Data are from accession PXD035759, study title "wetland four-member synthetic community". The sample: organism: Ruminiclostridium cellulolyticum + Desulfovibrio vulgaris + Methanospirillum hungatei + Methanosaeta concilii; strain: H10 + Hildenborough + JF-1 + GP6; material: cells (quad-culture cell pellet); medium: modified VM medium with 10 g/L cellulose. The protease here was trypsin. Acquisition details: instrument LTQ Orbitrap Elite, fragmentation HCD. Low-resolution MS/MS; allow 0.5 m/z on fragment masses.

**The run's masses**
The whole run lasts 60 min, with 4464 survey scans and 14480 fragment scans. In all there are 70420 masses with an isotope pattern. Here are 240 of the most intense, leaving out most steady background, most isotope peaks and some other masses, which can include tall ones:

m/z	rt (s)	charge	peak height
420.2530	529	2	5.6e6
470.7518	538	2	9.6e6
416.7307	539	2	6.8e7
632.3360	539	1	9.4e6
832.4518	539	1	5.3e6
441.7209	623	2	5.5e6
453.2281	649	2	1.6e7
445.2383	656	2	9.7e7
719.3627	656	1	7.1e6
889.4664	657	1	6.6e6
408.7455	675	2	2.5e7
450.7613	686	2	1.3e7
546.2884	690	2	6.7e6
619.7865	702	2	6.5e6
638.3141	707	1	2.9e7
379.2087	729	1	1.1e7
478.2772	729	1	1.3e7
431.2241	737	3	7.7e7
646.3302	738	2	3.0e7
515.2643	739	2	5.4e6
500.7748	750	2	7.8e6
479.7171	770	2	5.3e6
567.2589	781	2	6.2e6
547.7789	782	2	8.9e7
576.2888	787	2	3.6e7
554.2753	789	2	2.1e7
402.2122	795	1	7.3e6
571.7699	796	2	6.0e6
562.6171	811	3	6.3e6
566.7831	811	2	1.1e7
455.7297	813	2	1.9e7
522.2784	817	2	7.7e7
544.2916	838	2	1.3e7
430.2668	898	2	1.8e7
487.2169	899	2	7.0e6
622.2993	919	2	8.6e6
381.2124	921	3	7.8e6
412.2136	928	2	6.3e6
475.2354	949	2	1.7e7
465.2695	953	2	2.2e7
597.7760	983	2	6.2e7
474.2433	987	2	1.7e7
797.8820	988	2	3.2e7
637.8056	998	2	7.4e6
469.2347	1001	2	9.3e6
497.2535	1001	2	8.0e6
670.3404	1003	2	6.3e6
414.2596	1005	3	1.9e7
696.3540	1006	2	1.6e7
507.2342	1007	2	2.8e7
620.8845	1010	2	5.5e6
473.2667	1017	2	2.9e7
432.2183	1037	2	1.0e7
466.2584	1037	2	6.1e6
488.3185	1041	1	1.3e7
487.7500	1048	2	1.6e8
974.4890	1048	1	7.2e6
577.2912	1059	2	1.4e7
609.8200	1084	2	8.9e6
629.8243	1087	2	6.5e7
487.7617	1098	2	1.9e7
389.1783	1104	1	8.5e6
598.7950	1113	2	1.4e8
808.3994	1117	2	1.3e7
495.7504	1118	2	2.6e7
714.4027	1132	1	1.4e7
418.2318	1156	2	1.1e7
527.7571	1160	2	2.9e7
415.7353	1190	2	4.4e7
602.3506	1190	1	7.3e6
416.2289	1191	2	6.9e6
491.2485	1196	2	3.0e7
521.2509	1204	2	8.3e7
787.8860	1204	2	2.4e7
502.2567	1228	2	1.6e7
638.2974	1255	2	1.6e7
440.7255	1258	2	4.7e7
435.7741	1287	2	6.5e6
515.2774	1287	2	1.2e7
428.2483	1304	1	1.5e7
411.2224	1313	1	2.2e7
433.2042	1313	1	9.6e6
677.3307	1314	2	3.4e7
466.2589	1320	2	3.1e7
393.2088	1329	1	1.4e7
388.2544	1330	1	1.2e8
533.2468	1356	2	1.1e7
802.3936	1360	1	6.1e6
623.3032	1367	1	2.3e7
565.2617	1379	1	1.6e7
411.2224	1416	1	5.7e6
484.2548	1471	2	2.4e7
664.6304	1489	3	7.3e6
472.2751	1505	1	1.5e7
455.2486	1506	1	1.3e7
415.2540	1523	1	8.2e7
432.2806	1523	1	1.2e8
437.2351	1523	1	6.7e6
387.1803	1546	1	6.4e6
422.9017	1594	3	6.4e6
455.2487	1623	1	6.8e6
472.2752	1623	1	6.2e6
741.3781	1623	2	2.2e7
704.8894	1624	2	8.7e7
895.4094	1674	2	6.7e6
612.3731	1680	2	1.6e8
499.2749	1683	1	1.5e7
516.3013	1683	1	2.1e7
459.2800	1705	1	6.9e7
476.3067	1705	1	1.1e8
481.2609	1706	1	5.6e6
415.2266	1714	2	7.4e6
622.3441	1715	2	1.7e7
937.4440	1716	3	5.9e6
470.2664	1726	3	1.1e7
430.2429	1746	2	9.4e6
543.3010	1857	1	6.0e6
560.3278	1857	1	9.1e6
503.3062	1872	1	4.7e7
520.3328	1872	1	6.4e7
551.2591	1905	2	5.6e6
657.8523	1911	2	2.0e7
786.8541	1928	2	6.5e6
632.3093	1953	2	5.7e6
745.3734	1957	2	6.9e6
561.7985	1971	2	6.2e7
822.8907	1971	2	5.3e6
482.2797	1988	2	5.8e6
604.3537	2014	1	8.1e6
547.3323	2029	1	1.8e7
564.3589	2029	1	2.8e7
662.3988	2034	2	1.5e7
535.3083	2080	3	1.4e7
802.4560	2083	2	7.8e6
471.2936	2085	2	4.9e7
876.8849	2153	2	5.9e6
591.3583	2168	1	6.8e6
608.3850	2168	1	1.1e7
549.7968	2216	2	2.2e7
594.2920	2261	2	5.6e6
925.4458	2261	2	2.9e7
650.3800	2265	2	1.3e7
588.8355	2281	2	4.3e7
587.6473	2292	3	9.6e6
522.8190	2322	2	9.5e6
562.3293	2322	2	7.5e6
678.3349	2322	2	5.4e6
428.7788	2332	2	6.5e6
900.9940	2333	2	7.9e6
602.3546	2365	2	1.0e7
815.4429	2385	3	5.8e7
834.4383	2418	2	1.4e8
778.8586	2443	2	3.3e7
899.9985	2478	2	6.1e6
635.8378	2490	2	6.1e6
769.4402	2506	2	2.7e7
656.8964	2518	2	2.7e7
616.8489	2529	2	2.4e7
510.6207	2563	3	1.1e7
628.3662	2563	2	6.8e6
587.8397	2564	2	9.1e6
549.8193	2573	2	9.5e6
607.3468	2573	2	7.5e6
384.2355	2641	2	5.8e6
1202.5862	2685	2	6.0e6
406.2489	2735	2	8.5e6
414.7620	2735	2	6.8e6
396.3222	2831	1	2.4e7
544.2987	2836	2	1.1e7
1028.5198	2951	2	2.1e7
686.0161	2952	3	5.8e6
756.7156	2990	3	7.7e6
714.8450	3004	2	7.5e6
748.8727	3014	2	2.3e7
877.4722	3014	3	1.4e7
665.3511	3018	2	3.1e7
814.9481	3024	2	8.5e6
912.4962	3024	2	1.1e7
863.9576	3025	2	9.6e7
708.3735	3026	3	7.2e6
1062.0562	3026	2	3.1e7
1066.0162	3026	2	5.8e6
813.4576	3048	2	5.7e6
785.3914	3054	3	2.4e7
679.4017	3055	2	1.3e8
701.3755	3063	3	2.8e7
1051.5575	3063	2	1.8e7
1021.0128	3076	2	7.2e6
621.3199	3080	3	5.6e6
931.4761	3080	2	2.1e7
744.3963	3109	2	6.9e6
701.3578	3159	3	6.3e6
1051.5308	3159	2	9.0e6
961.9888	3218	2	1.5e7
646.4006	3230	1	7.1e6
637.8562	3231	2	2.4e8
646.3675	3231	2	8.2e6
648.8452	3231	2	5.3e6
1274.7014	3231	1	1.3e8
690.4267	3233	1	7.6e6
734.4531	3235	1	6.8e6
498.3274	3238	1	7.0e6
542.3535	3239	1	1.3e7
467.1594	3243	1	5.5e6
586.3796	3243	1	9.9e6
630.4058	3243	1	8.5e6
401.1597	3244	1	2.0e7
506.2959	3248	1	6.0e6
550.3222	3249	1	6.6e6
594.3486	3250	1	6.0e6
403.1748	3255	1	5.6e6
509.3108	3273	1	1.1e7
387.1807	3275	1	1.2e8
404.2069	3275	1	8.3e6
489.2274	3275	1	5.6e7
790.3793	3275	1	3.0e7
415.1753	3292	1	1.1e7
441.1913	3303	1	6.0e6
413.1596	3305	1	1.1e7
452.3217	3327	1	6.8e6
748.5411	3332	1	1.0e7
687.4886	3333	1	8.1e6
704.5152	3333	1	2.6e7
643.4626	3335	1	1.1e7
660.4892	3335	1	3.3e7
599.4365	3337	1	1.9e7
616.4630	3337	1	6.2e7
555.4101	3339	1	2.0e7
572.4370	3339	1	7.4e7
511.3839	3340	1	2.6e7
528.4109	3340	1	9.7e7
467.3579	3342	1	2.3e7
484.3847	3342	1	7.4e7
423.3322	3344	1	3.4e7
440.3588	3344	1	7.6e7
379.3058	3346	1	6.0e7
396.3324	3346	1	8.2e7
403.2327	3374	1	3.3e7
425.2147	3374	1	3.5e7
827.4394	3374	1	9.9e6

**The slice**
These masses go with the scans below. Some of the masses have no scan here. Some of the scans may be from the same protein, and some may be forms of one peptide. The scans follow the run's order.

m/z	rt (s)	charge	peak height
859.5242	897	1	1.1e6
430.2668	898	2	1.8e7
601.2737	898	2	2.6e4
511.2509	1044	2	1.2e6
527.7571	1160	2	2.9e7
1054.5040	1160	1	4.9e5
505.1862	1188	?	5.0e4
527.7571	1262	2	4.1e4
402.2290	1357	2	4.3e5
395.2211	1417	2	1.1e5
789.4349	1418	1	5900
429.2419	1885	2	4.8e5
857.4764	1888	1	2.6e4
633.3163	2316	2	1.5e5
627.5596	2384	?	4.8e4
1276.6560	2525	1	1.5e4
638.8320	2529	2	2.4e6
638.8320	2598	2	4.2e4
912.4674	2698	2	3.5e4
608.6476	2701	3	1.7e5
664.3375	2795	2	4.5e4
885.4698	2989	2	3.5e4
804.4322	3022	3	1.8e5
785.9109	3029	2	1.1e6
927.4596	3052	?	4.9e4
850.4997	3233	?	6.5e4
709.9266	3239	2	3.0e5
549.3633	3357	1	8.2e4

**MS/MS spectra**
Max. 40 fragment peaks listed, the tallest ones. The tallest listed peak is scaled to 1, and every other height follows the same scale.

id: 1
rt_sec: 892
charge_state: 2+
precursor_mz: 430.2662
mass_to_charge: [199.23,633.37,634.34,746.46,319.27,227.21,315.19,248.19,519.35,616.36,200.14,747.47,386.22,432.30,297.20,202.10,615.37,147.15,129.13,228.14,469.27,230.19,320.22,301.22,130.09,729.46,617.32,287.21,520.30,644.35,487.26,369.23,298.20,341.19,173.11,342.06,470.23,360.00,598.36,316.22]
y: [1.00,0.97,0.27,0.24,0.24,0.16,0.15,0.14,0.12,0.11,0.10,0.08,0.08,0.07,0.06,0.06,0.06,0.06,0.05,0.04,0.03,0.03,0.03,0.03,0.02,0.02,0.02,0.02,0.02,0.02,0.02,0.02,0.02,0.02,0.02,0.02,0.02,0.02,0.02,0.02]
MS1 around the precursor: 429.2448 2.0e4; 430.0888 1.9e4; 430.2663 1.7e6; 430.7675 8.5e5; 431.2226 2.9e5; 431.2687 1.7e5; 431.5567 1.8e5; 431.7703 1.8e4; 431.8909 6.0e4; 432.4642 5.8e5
Putative peptide: LIAATKDK (confidence 0.95)
Fragment assignments:
129.13 y1-H2O
147.15 y1
199.23 a2
227.21 b2
369.23 b4
598.36 b6
615.37 y6-H2O
616.36 y6-NH3
617.32 y6-NH3 isotope
633.37 y6
634.34 y6 isotope
729.46 y7-NH3
746.46 y7
747.47 y7 isotope

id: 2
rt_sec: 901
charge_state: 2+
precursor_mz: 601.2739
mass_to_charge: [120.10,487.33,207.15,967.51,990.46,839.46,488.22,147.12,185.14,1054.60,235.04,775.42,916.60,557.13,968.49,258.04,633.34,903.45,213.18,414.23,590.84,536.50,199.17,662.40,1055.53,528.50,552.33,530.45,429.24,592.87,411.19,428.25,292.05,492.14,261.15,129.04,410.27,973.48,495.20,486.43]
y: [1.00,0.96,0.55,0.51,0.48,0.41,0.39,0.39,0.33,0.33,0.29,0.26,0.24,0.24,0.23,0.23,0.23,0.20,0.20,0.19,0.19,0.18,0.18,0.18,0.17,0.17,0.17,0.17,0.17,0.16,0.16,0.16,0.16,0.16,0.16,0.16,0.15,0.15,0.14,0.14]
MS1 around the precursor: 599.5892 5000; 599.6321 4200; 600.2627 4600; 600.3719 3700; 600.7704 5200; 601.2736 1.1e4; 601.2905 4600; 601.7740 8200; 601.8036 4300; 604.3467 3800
Putative peptide: FSGASDTEIM(+15.99)K (confidence 0.99)
Fragment assignments:
129.04 y1-H2O
147.12 y1
207.15 a2
235.04 b2
292.05 b3
536.50 y4
839.46 y7
967.51 y9
968.49 y9 isotope
1054.60 y10

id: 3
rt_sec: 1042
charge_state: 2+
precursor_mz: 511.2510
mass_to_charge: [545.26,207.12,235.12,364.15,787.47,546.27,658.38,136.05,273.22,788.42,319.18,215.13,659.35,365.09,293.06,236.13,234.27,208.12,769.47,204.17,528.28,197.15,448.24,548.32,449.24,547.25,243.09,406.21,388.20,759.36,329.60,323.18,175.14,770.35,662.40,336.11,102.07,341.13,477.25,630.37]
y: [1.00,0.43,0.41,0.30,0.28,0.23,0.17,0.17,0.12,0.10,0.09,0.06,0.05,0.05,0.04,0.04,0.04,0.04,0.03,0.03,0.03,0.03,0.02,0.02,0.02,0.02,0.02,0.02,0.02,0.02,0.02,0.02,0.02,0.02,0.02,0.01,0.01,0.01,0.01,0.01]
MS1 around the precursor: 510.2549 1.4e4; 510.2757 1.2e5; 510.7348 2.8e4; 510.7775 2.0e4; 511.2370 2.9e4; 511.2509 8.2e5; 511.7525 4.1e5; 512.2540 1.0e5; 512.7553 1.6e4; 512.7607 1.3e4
Putative peptide: AYEIPESGR (confidence 0.99)
Fragment assignments:
136.05 immonium Y
175.14 y1
207.12 a2
215.13 y2-NH3
235.12 b2
273.22 y5++
319.18 y3
364.15 b3
365.09 b3 isotope
448.24 y4
477.25 b4
528.28 y5-NH3
545.26 y5
546.27 y5 isotope
658.38 y6
659.35 y6 isotope
769.47 y7-H2O
787.47 y7
788.42 y7 isotope

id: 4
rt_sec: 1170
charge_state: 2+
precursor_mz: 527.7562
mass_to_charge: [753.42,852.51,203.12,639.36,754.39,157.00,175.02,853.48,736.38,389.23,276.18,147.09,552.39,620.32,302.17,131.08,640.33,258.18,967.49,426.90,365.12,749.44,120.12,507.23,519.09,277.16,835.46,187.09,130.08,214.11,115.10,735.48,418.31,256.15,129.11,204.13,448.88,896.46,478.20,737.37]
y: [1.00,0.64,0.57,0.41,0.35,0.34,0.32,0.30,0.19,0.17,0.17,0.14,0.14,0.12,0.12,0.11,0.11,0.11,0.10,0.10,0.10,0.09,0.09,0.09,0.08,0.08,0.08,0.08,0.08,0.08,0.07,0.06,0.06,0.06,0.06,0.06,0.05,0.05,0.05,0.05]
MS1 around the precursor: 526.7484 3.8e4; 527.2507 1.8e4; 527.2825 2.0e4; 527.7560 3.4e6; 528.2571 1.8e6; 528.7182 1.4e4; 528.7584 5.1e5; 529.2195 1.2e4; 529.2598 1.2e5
Putative peptide: SDVNSYLEK (confidence 0.99)
Fragment assignments:
129.11 y1-H2O
130.08 y1-NH3
147.09 y1
175.02 a2
203.12 b2
258.18 y2-H2O
276.18 y2
302.17 b3
389.23 y3
426.90 y7++
519.09 precursor-H2O++
552.39 y4
639.36 y5
640.33 y5 isotope
735.48 y6-H2O
736.38 y6-NH3
737.37 y6-NH3 isotope
753.42 y6
754.39 y6 isotope
835.46 y7-NH3
852.51 y7
853.48 y7 isotope
967.49 y8

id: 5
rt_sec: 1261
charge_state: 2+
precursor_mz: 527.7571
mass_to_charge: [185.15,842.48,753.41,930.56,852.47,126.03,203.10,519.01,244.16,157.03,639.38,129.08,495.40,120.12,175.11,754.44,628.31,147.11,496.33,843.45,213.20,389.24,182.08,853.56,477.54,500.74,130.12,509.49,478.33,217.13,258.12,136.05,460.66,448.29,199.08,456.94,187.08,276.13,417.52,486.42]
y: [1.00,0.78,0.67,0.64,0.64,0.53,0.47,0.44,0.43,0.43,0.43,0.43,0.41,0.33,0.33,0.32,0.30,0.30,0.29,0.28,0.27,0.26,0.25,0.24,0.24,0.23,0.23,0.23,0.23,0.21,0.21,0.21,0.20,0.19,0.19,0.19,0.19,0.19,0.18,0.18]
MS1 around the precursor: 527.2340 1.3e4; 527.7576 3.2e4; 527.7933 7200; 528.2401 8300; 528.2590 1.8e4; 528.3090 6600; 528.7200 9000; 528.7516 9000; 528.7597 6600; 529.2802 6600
The same precursor as scan 4, but 2 min later. Recurring here: scan 4's b2, y1, y2, y3, y5, y6 and y7.
Putative peptide: SDVNSYLEK (confidence 0.99)
Fragment assignments:
129.08 y1-H2O
136.05 immonium Y
147.11 y1
175.11 a2
185.15 b2-H2O
203.10 b2
258.12 y2-H2O
276.13 y2
389.24 y3
519.01 precursor-H2O++
639.38 y5
753.41 y6
754.44 y6 isotope
852.47 y7
853.56 y7 isotope

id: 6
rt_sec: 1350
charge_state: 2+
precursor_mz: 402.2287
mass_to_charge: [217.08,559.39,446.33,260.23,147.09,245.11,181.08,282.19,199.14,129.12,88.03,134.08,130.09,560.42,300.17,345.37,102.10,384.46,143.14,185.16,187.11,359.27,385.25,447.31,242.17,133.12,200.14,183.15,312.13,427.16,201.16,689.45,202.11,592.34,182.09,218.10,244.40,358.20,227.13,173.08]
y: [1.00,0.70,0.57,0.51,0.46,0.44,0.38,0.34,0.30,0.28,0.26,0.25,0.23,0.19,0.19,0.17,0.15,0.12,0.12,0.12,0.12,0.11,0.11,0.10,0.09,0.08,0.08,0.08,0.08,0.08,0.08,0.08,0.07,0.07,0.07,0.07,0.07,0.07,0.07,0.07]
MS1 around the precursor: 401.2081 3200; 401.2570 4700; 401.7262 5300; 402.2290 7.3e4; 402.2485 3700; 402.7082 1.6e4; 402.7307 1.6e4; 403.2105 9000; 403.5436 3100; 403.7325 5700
Putative peptide: DELSVIK (confidence 0.99)
Fragment assignments:
88.03 a1
129.12 y1-H2O
147.09 y1
217.08 a2
227.13 b2-H2O
242.17 y2-H2O
245.11 b2
260.23 y2
358.20 b3
359.27 y3
427.16 b4-H2O
446.33 y4
447.31 y4 isotope
559.39 y5
560.42 y5 isotope

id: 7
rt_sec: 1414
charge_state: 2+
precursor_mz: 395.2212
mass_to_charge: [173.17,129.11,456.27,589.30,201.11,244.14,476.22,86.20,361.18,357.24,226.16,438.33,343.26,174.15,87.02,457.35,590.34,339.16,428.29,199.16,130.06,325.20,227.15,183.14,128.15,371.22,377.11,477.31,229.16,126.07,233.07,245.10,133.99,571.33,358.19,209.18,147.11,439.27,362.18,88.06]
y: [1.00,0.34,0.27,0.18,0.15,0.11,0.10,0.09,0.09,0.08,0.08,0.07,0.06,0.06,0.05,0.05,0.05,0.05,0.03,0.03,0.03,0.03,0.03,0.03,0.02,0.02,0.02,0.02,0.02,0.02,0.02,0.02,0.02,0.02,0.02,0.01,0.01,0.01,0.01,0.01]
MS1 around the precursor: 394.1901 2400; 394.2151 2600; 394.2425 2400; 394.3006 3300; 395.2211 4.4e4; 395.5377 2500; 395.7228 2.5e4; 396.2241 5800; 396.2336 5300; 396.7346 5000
Putative peptide: SLLDKVD (confidence 0.99)
Fragment assignments:
86.20 immonium L/I
173.17 a2
183.14 b2-H2O
201.11 b2
361.18 y3
362.18 y3 isotope
476.22 y4
477.31 y4 isotope
589.30 y5
590.34 y5 isotope

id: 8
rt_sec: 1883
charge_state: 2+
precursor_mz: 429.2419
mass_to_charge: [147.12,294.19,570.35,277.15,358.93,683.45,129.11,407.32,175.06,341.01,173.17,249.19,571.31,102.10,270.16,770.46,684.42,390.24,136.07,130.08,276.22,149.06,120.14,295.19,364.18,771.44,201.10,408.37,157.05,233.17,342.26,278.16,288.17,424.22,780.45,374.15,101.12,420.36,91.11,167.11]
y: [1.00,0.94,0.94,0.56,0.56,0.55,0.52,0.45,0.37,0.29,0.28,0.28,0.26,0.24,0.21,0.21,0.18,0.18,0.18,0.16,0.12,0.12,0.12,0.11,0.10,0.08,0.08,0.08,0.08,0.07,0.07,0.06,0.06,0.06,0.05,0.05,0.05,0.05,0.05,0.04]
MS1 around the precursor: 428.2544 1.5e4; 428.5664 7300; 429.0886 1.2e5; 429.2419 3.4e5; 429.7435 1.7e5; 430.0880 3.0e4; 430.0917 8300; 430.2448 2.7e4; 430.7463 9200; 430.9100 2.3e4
Putative peptide: SSIYLFK (confidence 0.99)
Fragment assignments:
120.14 immonium F
129.11 y1-H2O
136.07 immonium Y
147.12 y1 or a2
157.05 b2-H2O
175.06 b2
270.16 b3-H2O
276.22 y2-H2O
277.15 y2-NH3
288.17 b3
294.19 y2
390.24 y3-NH3
407.32 y3
408.37 y3 isotope
420.36 precursor-H2O++
570.35 y4
571.31 y4 isotope
683.45 y5
684.42 y5 isotope
770.46 y6
771.44 y6 isotope

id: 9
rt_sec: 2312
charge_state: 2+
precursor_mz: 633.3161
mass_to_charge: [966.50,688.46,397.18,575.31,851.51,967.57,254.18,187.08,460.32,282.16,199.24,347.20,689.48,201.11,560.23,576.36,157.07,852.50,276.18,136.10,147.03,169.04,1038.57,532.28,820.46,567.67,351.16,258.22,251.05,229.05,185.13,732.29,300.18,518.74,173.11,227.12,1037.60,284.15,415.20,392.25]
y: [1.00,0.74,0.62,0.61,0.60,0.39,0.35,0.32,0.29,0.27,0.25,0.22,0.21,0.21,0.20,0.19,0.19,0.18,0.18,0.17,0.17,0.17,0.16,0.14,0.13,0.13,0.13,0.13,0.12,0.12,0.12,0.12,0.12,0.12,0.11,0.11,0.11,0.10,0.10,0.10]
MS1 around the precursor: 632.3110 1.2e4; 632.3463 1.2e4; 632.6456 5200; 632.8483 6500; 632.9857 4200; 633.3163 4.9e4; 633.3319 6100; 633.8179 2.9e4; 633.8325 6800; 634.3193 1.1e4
Putative peptide: EGIDYIN(+0.98)LAEK (confidence 0.99)
Fragment assignments:
136.10 immonium Y
147.03 y1
169.04 b2-H2O
187.08 b2
258.22 y2-H2O
276.18 y2
282.16 b3-H2O
300.18 b3
347.20 y3
397.18 b4-H2O
415.20 b4
460.32 y4
560.23 b5-H2O
575.31 y5
576.36 y5 isotope
688.46 y6
689.48 y6 isotope
851.51 y7
852.50 y7 isotope
966.50 y8
967.57 y8 isotope

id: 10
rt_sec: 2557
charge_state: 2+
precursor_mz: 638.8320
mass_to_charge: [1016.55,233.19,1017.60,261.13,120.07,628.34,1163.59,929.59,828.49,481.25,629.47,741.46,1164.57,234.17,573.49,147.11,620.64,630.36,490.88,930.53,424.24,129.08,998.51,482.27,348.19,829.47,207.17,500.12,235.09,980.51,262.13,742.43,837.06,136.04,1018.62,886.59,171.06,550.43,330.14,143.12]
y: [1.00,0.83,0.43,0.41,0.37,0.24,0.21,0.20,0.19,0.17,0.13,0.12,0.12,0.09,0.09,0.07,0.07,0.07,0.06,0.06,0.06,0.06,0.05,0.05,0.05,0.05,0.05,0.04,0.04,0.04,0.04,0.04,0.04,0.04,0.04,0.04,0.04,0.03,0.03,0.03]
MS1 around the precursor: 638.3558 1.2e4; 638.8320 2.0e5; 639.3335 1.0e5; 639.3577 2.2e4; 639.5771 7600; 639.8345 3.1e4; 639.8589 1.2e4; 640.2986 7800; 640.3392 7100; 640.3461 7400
Putative peptide: IFSTSLFGYNK (confidence 0.99)
Fragment assignments:
120.07 immonium F
129.08 y1-H2O
136.04 immonium Y
147.11 y1
233.19 a2
261.13 y2 or b2
330.14 b3-H2O
348.19 b3
424.24 y3
481.25 y4
482.27 y4 isotope
573.49 y10-H2O++
628.34 y5
629.47 y5 isotope
741.46 y6
742.43 y6 isotope
828.49 y7
829.47 y7 isotope
929.59 y8
930.53 y8 isotope
1016.55 y9
1017.60 y9 isotope
1163.59 y10
1164.57 y10 isotope

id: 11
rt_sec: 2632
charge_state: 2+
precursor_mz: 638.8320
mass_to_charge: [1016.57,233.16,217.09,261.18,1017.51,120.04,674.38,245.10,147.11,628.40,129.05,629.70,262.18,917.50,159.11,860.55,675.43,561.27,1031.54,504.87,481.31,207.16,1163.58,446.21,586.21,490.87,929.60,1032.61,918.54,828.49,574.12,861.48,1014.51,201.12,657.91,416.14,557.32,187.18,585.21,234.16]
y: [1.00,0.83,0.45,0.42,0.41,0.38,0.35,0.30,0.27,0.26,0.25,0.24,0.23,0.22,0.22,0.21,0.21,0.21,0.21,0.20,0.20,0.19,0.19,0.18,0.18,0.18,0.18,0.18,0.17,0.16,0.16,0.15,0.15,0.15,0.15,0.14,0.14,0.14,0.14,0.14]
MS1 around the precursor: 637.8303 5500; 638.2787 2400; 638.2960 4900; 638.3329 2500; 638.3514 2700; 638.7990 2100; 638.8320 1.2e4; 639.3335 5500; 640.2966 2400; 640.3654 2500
Same precursor as scan 10. The peaks in common include that scan's y1, y4, y5, y7, y8, y9 and y10.
Putative peptide: IFSTSLFGYNK (confidence 0.99)
Fragment assignments:
120.04 immonium F
129.05 y1-H2O
147.11 y1
233.16 a2
261.18 y2 or b2
481.31 y4
628.40 y5
629.70 precursor-H2O++
828.49 y7
929.60 y8
1016.57 y9
1017.51 y9 isotope
1163.58 y10

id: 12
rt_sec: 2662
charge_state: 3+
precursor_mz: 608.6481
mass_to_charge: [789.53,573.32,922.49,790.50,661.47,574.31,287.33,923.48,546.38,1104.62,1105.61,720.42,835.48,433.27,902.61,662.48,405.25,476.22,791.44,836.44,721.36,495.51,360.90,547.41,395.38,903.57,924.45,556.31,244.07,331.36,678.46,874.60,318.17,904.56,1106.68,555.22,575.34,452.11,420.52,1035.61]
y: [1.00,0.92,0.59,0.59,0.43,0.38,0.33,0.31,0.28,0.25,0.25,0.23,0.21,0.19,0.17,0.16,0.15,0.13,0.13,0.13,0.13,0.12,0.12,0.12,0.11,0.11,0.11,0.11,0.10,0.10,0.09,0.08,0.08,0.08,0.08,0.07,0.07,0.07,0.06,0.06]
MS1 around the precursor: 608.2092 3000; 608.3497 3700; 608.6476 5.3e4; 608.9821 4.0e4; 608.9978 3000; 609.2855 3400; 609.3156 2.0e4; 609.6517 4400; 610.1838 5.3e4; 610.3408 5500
Putative peptide: RYLLDQISDFPASNGK (confidence 0.99)
Fragment assignments:
287.33 y6++
318.17 y3
331.36 b5++
360.90 y7++
395.38 b6++
405.25 y4
433.27 b3
452.11 b7++
476.22 y5
495.51 b8++
546.38 b4
547.41 b4 isotope
555.22 y6-H2O
556.31 y6-NH3
573.32 y6
574.31 y6 isotope
661.47 b5
662.48 b5 isotope
720.42 y7
721.36 y7 isotope
789.53 b6
790.50 b6 isotope
835.48 y8
836.44 y8 isotope
874.60 a7
902.61 b7
903.57 b7 isotope
922.49 y9
923.48 y9 isotope
1035.61 y10
1104.62 b9

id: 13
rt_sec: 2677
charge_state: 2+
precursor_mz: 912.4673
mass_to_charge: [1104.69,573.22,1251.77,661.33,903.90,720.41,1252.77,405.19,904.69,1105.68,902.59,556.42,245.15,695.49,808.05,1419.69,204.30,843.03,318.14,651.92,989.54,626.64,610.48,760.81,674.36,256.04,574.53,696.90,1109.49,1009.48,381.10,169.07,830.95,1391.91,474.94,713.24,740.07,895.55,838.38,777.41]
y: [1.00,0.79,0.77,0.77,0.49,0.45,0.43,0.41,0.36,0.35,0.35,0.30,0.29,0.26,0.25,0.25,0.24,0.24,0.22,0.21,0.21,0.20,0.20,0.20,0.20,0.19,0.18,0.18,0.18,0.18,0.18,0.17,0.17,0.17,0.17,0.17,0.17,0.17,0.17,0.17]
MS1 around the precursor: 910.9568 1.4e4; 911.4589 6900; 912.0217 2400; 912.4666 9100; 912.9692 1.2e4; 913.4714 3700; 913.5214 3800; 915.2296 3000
The same neutral mass as scan 12, in a different charge state and at about the same time. Shared peaks include scan 12's b5, b7, b9, y3, y4, y6 and y7.
Putative peptide: RYLLDQISDFPASNGK (confidence 0.99)
Fragment assignments:
204.30 y2
318.14 y3
405.19 y4
573.22 y6
661.33 b5
720.41 y7
902.59 b7
903.90 precursor-H2O++
989.54 b8
1104.69 b9
1105.68 b9 isotope
1251.77 b10
1252.77 b10 isotope
1419.69 b12

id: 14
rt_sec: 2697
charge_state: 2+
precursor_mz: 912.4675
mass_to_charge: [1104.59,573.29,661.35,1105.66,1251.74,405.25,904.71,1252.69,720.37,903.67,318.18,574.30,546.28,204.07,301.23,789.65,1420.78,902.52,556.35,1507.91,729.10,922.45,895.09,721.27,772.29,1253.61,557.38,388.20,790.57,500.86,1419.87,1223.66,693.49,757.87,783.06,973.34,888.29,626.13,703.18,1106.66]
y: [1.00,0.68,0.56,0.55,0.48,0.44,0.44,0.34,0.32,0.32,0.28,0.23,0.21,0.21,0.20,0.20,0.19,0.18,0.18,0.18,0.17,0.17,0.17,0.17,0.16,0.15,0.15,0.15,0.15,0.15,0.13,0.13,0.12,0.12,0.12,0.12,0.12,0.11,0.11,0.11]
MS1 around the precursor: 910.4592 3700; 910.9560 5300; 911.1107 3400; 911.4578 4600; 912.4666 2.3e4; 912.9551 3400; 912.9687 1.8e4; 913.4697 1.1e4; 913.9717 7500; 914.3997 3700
Same precursor as scan 13 and at about the same time. The peaks in common include that scan's b7, b9, b10, b12, y2, y3, y6 and y7.
Putative peptide: RYLLDQISDFPASNGK (confidence 0.99)
Fragment assignments:
204.07 y2
301.23 y3-NH3
318.18 y3
388.20 y4-NH3
405.25 y4 or a3
546.28 b4
556.35 y6-NH3
573.29 y6
574.30 y6 isotope
661.35 b5
720.37 y7
721.27 y7 isotope
772.29 b6-NH3
902.52 b7
903.67 precursor-H2O++
922.45 y9
1104.59 b9
1105.66 b9 isotope
1223.66 a10
1251.74 b10
1252.69 b10 isotope
1419.87 b12

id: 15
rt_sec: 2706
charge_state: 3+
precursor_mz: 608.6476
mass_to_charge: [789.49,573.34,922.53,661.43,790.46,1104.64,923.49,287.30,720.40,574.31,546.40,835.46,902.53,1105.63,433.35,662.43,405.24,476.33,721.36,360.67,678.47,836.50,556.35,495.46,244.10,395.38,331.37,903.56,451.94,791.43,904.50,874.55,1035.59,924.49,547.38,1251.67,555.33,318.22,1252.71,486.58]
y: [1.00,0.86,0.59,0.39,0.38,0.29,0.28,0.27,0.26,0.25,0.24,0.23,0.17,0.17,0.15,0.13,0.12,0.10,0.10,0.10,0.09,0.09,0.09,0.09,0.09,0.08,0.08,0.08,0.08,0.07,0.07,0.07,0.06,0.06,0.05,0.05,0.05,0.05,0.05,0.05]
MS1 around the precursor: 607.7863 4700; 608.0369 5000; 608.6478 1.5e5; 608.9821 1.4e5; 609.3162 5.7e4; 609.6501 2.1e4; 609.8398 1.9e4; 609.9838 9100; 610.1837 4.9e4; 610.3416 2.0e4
The same neutral mass as scan 14, at another charge and at about the same time. Shared peaks include scan 14's b5, b7, b9, b10, y3, y6, y7 and y9.
Putative peptide: RYLLDQISDFPASNGK (confidence 0.99)
Fragment assignments:
287.30 y6++
318.22 y3
331.37 b5++
360.67 y7++
395.38 b6++
405.24 y4
433.35 b3
451.94 b7++
476.33 y5
495.46 b8++
546.40 b4
547.38 b4 isotope
555.33 y6-H2O
556.35 y6-NH3
573.34 y6
574.31 y6 isotope
661.43 b5
662.43 b5 isotope
720.40 y7
721.36 y7 isotope
789.49 b6
790.46 b6 isotope
835.46 y8
836.50 y8 isotope
874.55 a7
902.53 b7
903.56 b7 isotope
922.53 y9
923.49 y9 isotope
1035.59 y10
1104.64 b9
1105.63 b9 isotope
1251.67 b10
1252.71 b10 isotope

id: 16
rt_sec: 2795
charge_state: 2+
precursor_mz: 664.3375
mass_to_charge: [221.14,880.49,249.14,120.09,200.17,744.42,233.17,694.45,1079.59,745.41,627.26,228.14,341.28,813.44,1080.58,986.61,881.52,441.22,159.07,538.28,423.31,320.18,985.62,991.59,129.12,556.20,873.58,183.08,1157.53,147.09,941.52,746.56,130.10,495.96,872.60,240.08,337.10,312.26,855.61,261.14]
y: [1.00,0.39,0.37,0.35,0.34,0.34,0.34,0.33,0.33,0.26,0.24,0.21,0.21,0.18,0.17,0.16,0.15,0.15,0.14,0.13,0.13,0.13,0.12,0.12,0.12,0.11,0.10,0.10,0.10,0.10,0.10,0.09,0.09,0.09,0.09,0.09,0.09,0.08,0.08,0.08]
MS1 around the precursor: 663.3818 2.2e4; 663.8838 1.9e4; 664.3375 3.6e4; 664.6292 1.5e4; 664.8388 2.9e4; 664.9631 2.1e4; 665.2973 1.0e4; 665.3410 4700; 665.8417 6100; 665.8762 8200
Putative peptide: TFAQWGVDYLK (confidence 0.99)
Fragment assignments:
120.09 immonium F
129.12 y1-H2O
147.09 y1
159.07 immonium W
221.14 a2
249.14 b2
320.18 b3
423.31 y3
441.22 y7++
495.96 y8-H2O++
538.28 y4
694.45 y6
880.49 y7
881.52 y7 isotope
991.59 y8-NH3
1079.59 y9
1080.58 y9 isotope

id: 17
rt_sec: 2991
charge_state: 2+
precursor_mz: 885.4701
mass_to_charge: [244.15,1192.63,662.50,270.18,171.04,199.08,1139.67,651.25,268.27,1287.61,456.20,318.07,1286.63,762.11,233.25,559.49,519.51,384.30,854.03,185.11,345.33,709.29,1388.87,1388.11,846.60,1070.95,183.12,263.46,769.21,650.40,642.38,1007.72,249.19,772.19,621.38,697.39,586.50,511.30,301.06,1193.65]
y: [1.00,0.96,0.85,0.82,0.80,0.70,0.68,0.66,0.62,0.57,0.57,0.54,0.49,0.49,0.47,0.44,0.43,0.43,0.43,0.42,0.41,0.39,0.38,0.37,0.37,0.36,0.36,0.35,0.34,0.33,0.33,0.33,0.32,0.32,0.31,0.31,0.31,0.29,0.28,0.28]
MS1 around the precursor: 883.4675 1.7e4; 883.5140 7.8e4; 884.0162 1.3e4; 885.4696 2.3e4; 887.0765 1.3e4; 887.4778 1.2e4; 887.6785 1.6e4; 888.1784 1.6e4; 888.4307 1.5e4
Putative peptide: unassigned

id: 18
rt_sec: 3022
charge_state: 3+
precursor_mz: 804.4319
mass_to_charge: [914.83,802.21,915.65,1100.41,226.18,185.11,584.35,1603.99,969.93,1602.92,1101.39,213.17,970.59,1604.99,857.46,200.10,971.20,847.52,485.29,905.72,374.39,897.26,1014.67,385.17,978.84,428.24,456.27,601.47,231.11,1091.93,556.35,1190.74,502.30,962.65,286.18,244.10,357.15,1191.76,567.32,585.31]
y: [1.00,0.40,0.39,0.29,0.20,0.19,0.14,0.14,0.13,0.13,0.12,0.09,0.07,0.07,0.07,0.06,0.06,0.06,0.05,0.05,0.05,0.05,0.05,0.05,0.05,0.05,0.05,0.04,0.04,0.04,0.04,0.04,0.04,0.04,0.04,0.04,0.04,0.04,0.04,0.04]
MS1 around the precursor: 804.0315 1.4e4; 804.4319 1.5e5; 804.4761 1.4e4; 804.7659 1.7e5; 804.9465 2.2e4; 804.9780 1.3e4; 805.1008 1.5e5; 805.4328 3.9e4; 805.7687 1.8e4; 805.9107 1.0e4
Putative peptide: VLGDAQPQPSDIDIDFVVKNLK (confidence 0.99)
Fragment assignments:
185.11 a2
213.17 b2
374.39 y3
385.17 b4
428.24 a5
456.27 b5
485.29 y4-NH3
502.30 y4
556.35 a6
567.32 b6-NH3
584.35 b6
585.31 b6 isotope
601.47 y5
802.21 y14++
847.52 y7
914.83 y16++
962.65 y8
969.93 y17-H2O++ or y17-NH3++
978.84 y17++
1100.41 y20++
1190.74 y10
1191.76 y10 isotope
1602.92 y14
1603.99 y14 isotope

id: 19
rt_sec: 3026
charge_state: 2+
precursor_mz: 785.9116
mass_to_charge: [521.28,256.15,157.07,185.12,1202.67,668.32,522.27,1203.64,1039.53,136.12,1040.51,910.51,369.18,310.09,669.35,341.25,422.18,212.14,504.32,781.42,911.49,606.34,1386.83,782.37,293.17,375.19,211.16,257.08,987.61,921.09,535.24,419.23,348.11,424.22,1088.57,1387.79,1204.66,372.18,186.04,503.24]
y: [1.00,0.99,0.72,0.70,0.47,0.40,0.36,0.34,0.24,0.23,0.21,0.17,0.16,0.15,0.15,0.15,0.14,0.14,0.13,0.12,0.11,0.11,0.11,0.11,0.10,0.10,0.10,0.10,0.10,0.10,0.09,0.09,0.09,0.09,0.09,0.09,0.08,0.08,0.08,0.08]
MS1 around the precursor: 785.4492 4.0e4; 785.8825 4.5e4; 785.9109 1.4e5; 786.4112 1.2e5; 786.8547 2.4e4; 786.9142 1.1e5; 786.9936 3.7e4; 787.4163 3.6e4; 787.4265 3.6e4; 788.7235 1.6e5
Putative peptide: AIAIYEEIFPNYK (confidence 0.99)
Fragment assignments:
136.12 immonium Y
157.07 a2
185.12 b2
256.15 b3
293.17 y2-NH3
310.09 y2
341.25 a4
369.18 b4
424.22 y3
503.24 y4-H2O
504.32 a5
521.28 y4
522.27 y4 isotope
668.32 y5
669.35 y5 isotope
781.42 y6
910.51 y7
911.49 y7 isotope
1039.53 y8
1202.67 y9
1203.64 y9 isotope
1386.83 y11
1387.79 y11 isotope

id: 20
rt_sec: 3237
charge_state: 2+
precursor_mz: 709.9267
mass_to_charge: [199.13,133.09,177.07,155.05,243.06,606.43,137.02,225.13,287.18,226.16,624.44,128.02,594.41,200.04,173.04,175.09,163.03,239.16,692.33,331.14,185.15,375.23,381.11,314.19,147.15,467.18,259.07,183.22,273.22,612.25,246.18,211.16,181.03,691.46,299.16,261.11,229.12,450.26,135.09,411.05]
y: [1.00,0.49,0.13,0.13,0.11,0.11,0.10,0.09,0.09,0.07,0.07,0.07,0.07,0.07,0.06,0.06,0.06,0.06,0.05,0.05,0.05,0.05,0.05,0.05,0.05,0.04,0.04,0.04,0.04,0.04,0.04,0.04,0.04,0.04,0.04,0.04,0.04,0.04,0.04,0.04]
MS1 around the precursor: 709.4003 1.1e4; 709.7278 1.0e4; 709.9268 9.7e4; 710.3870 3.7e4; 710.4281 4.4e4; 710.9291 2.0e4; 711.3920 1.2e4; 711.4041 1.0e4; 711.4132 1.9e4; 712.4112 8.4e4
Putative peptide: no peptide assigned

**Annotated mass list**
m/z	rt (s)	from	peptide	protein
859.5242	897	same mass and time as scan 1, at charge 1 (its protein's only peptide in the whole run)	LIAATKDK	PBS lyase HEAT-like repeat protein (F4C0L9) (rests on one peptide)
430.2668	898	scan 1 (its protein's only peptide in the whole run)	LIAATKDK	PBS lyase HEAT-like repeat protein (F4C0L9) (rests on one peptide)
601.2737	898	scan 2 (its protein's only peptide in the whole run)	FSGASDTEIM(+15.99)K	atpC (rests on one peptide)
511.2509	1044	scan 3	AYEIPESGR	gyrA
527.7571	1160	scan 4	SDVNSYLEK	DivIVA family protein (B8I4P8)
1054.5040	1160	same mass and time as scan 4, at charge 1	SDVNSYLEK	DivIVA family protein (B8I4P8)
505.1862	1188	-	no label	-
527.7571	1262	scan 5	SDVNSYLEK	DivIVA family protein (B8I4P8)
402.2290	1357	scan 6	DELSVIK	gyrA
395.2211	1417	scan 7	SLLDKVD	Xylose isomerase domain protein TIM barrel (B8I6J0)
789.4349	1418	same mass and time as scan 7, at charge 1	SLLDKVD	Xylose isomerase domain protein TIM barrel (B8I6J0)
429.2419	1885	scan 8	SSIYLFK	Tetratricopeptide TPR_2 repeat protein (B8I0U3)
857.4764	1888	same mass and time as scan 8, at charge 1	SSIYLFK	Tetratricopeptide TPR_2 repeat protein (B8I0U3)
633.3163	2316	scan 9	EGIDYIN(+0.98)LAEK	Xylose isomerase domain protein TIM barrel (B8I6J0)
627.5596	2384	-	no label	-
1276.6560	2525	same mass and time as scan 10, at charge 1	IFSTSLFGYNK	DivIVA family protein (B8I4P8)
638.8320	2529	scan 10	IFSTSLFGYNK	DivIVA family protein (B8I4P8)
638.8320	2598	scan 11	IFSTSLFGYNK	DivIVA family protein (B8I4P8)
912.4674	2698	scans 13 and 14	RYLLDQISDFPASNGK	Alpha-galactosidase (B8I2F6)
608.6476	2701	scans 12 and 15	RYLLDQISDFPASNGK	Alpha-galactosidase (B8I2F6)
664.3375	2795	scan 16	TFAQWGVDYLK	Alpha-galactosidase (B8I2F6)
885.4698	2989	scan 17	no label	-
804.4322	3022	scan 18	VLGDAQPQPSDIDIDFVVKNLK	Xylose isomerase domain protein TIM barrel (B8I6J0)
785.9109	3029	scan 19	AIAIYEEIFPNYK	Tetratricopeptide TPR_2 repeat protein (B8I0U3)
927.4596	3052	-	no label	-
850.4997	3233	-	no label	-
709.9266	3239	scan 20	no label	-
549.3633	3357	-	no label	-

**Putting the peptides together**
- Scans 3 and 6: 2 peptides of DNA gyrase subunit A (gyrA, B8I2A6). These scans cover residues 477-483 and 577-585 of its 840 residues.
- Scans 4, 5, 10 and 11: 2 peptides of DivIVA family protein (Ccel_2210, B8I4P8). These scans cover residues 6-25 of its 146 residues.
- Scans 7, 9 and 18: 3 peptides of Xylose isomerase domain protein TIM barrel (Ccel_0500, B8I6J0). These scans cover residues 87-97, 105-126 and 155-161 of its 266 residues.
- Scans 8 and 19: 2 peptides of Tetratricopeptide TPR_2 repeat protein (Ccel_3209, B8I0U3). These scans cover residues 8-14 and 100-112 of its 234 residues.
- Scans 12, 13, 14, 15 and 16: 2 peptides of Alpha-galactosidase (Ccel_1597, B8I2F6). These scans cover residues 153-163 and 423-438 of its 471 residues.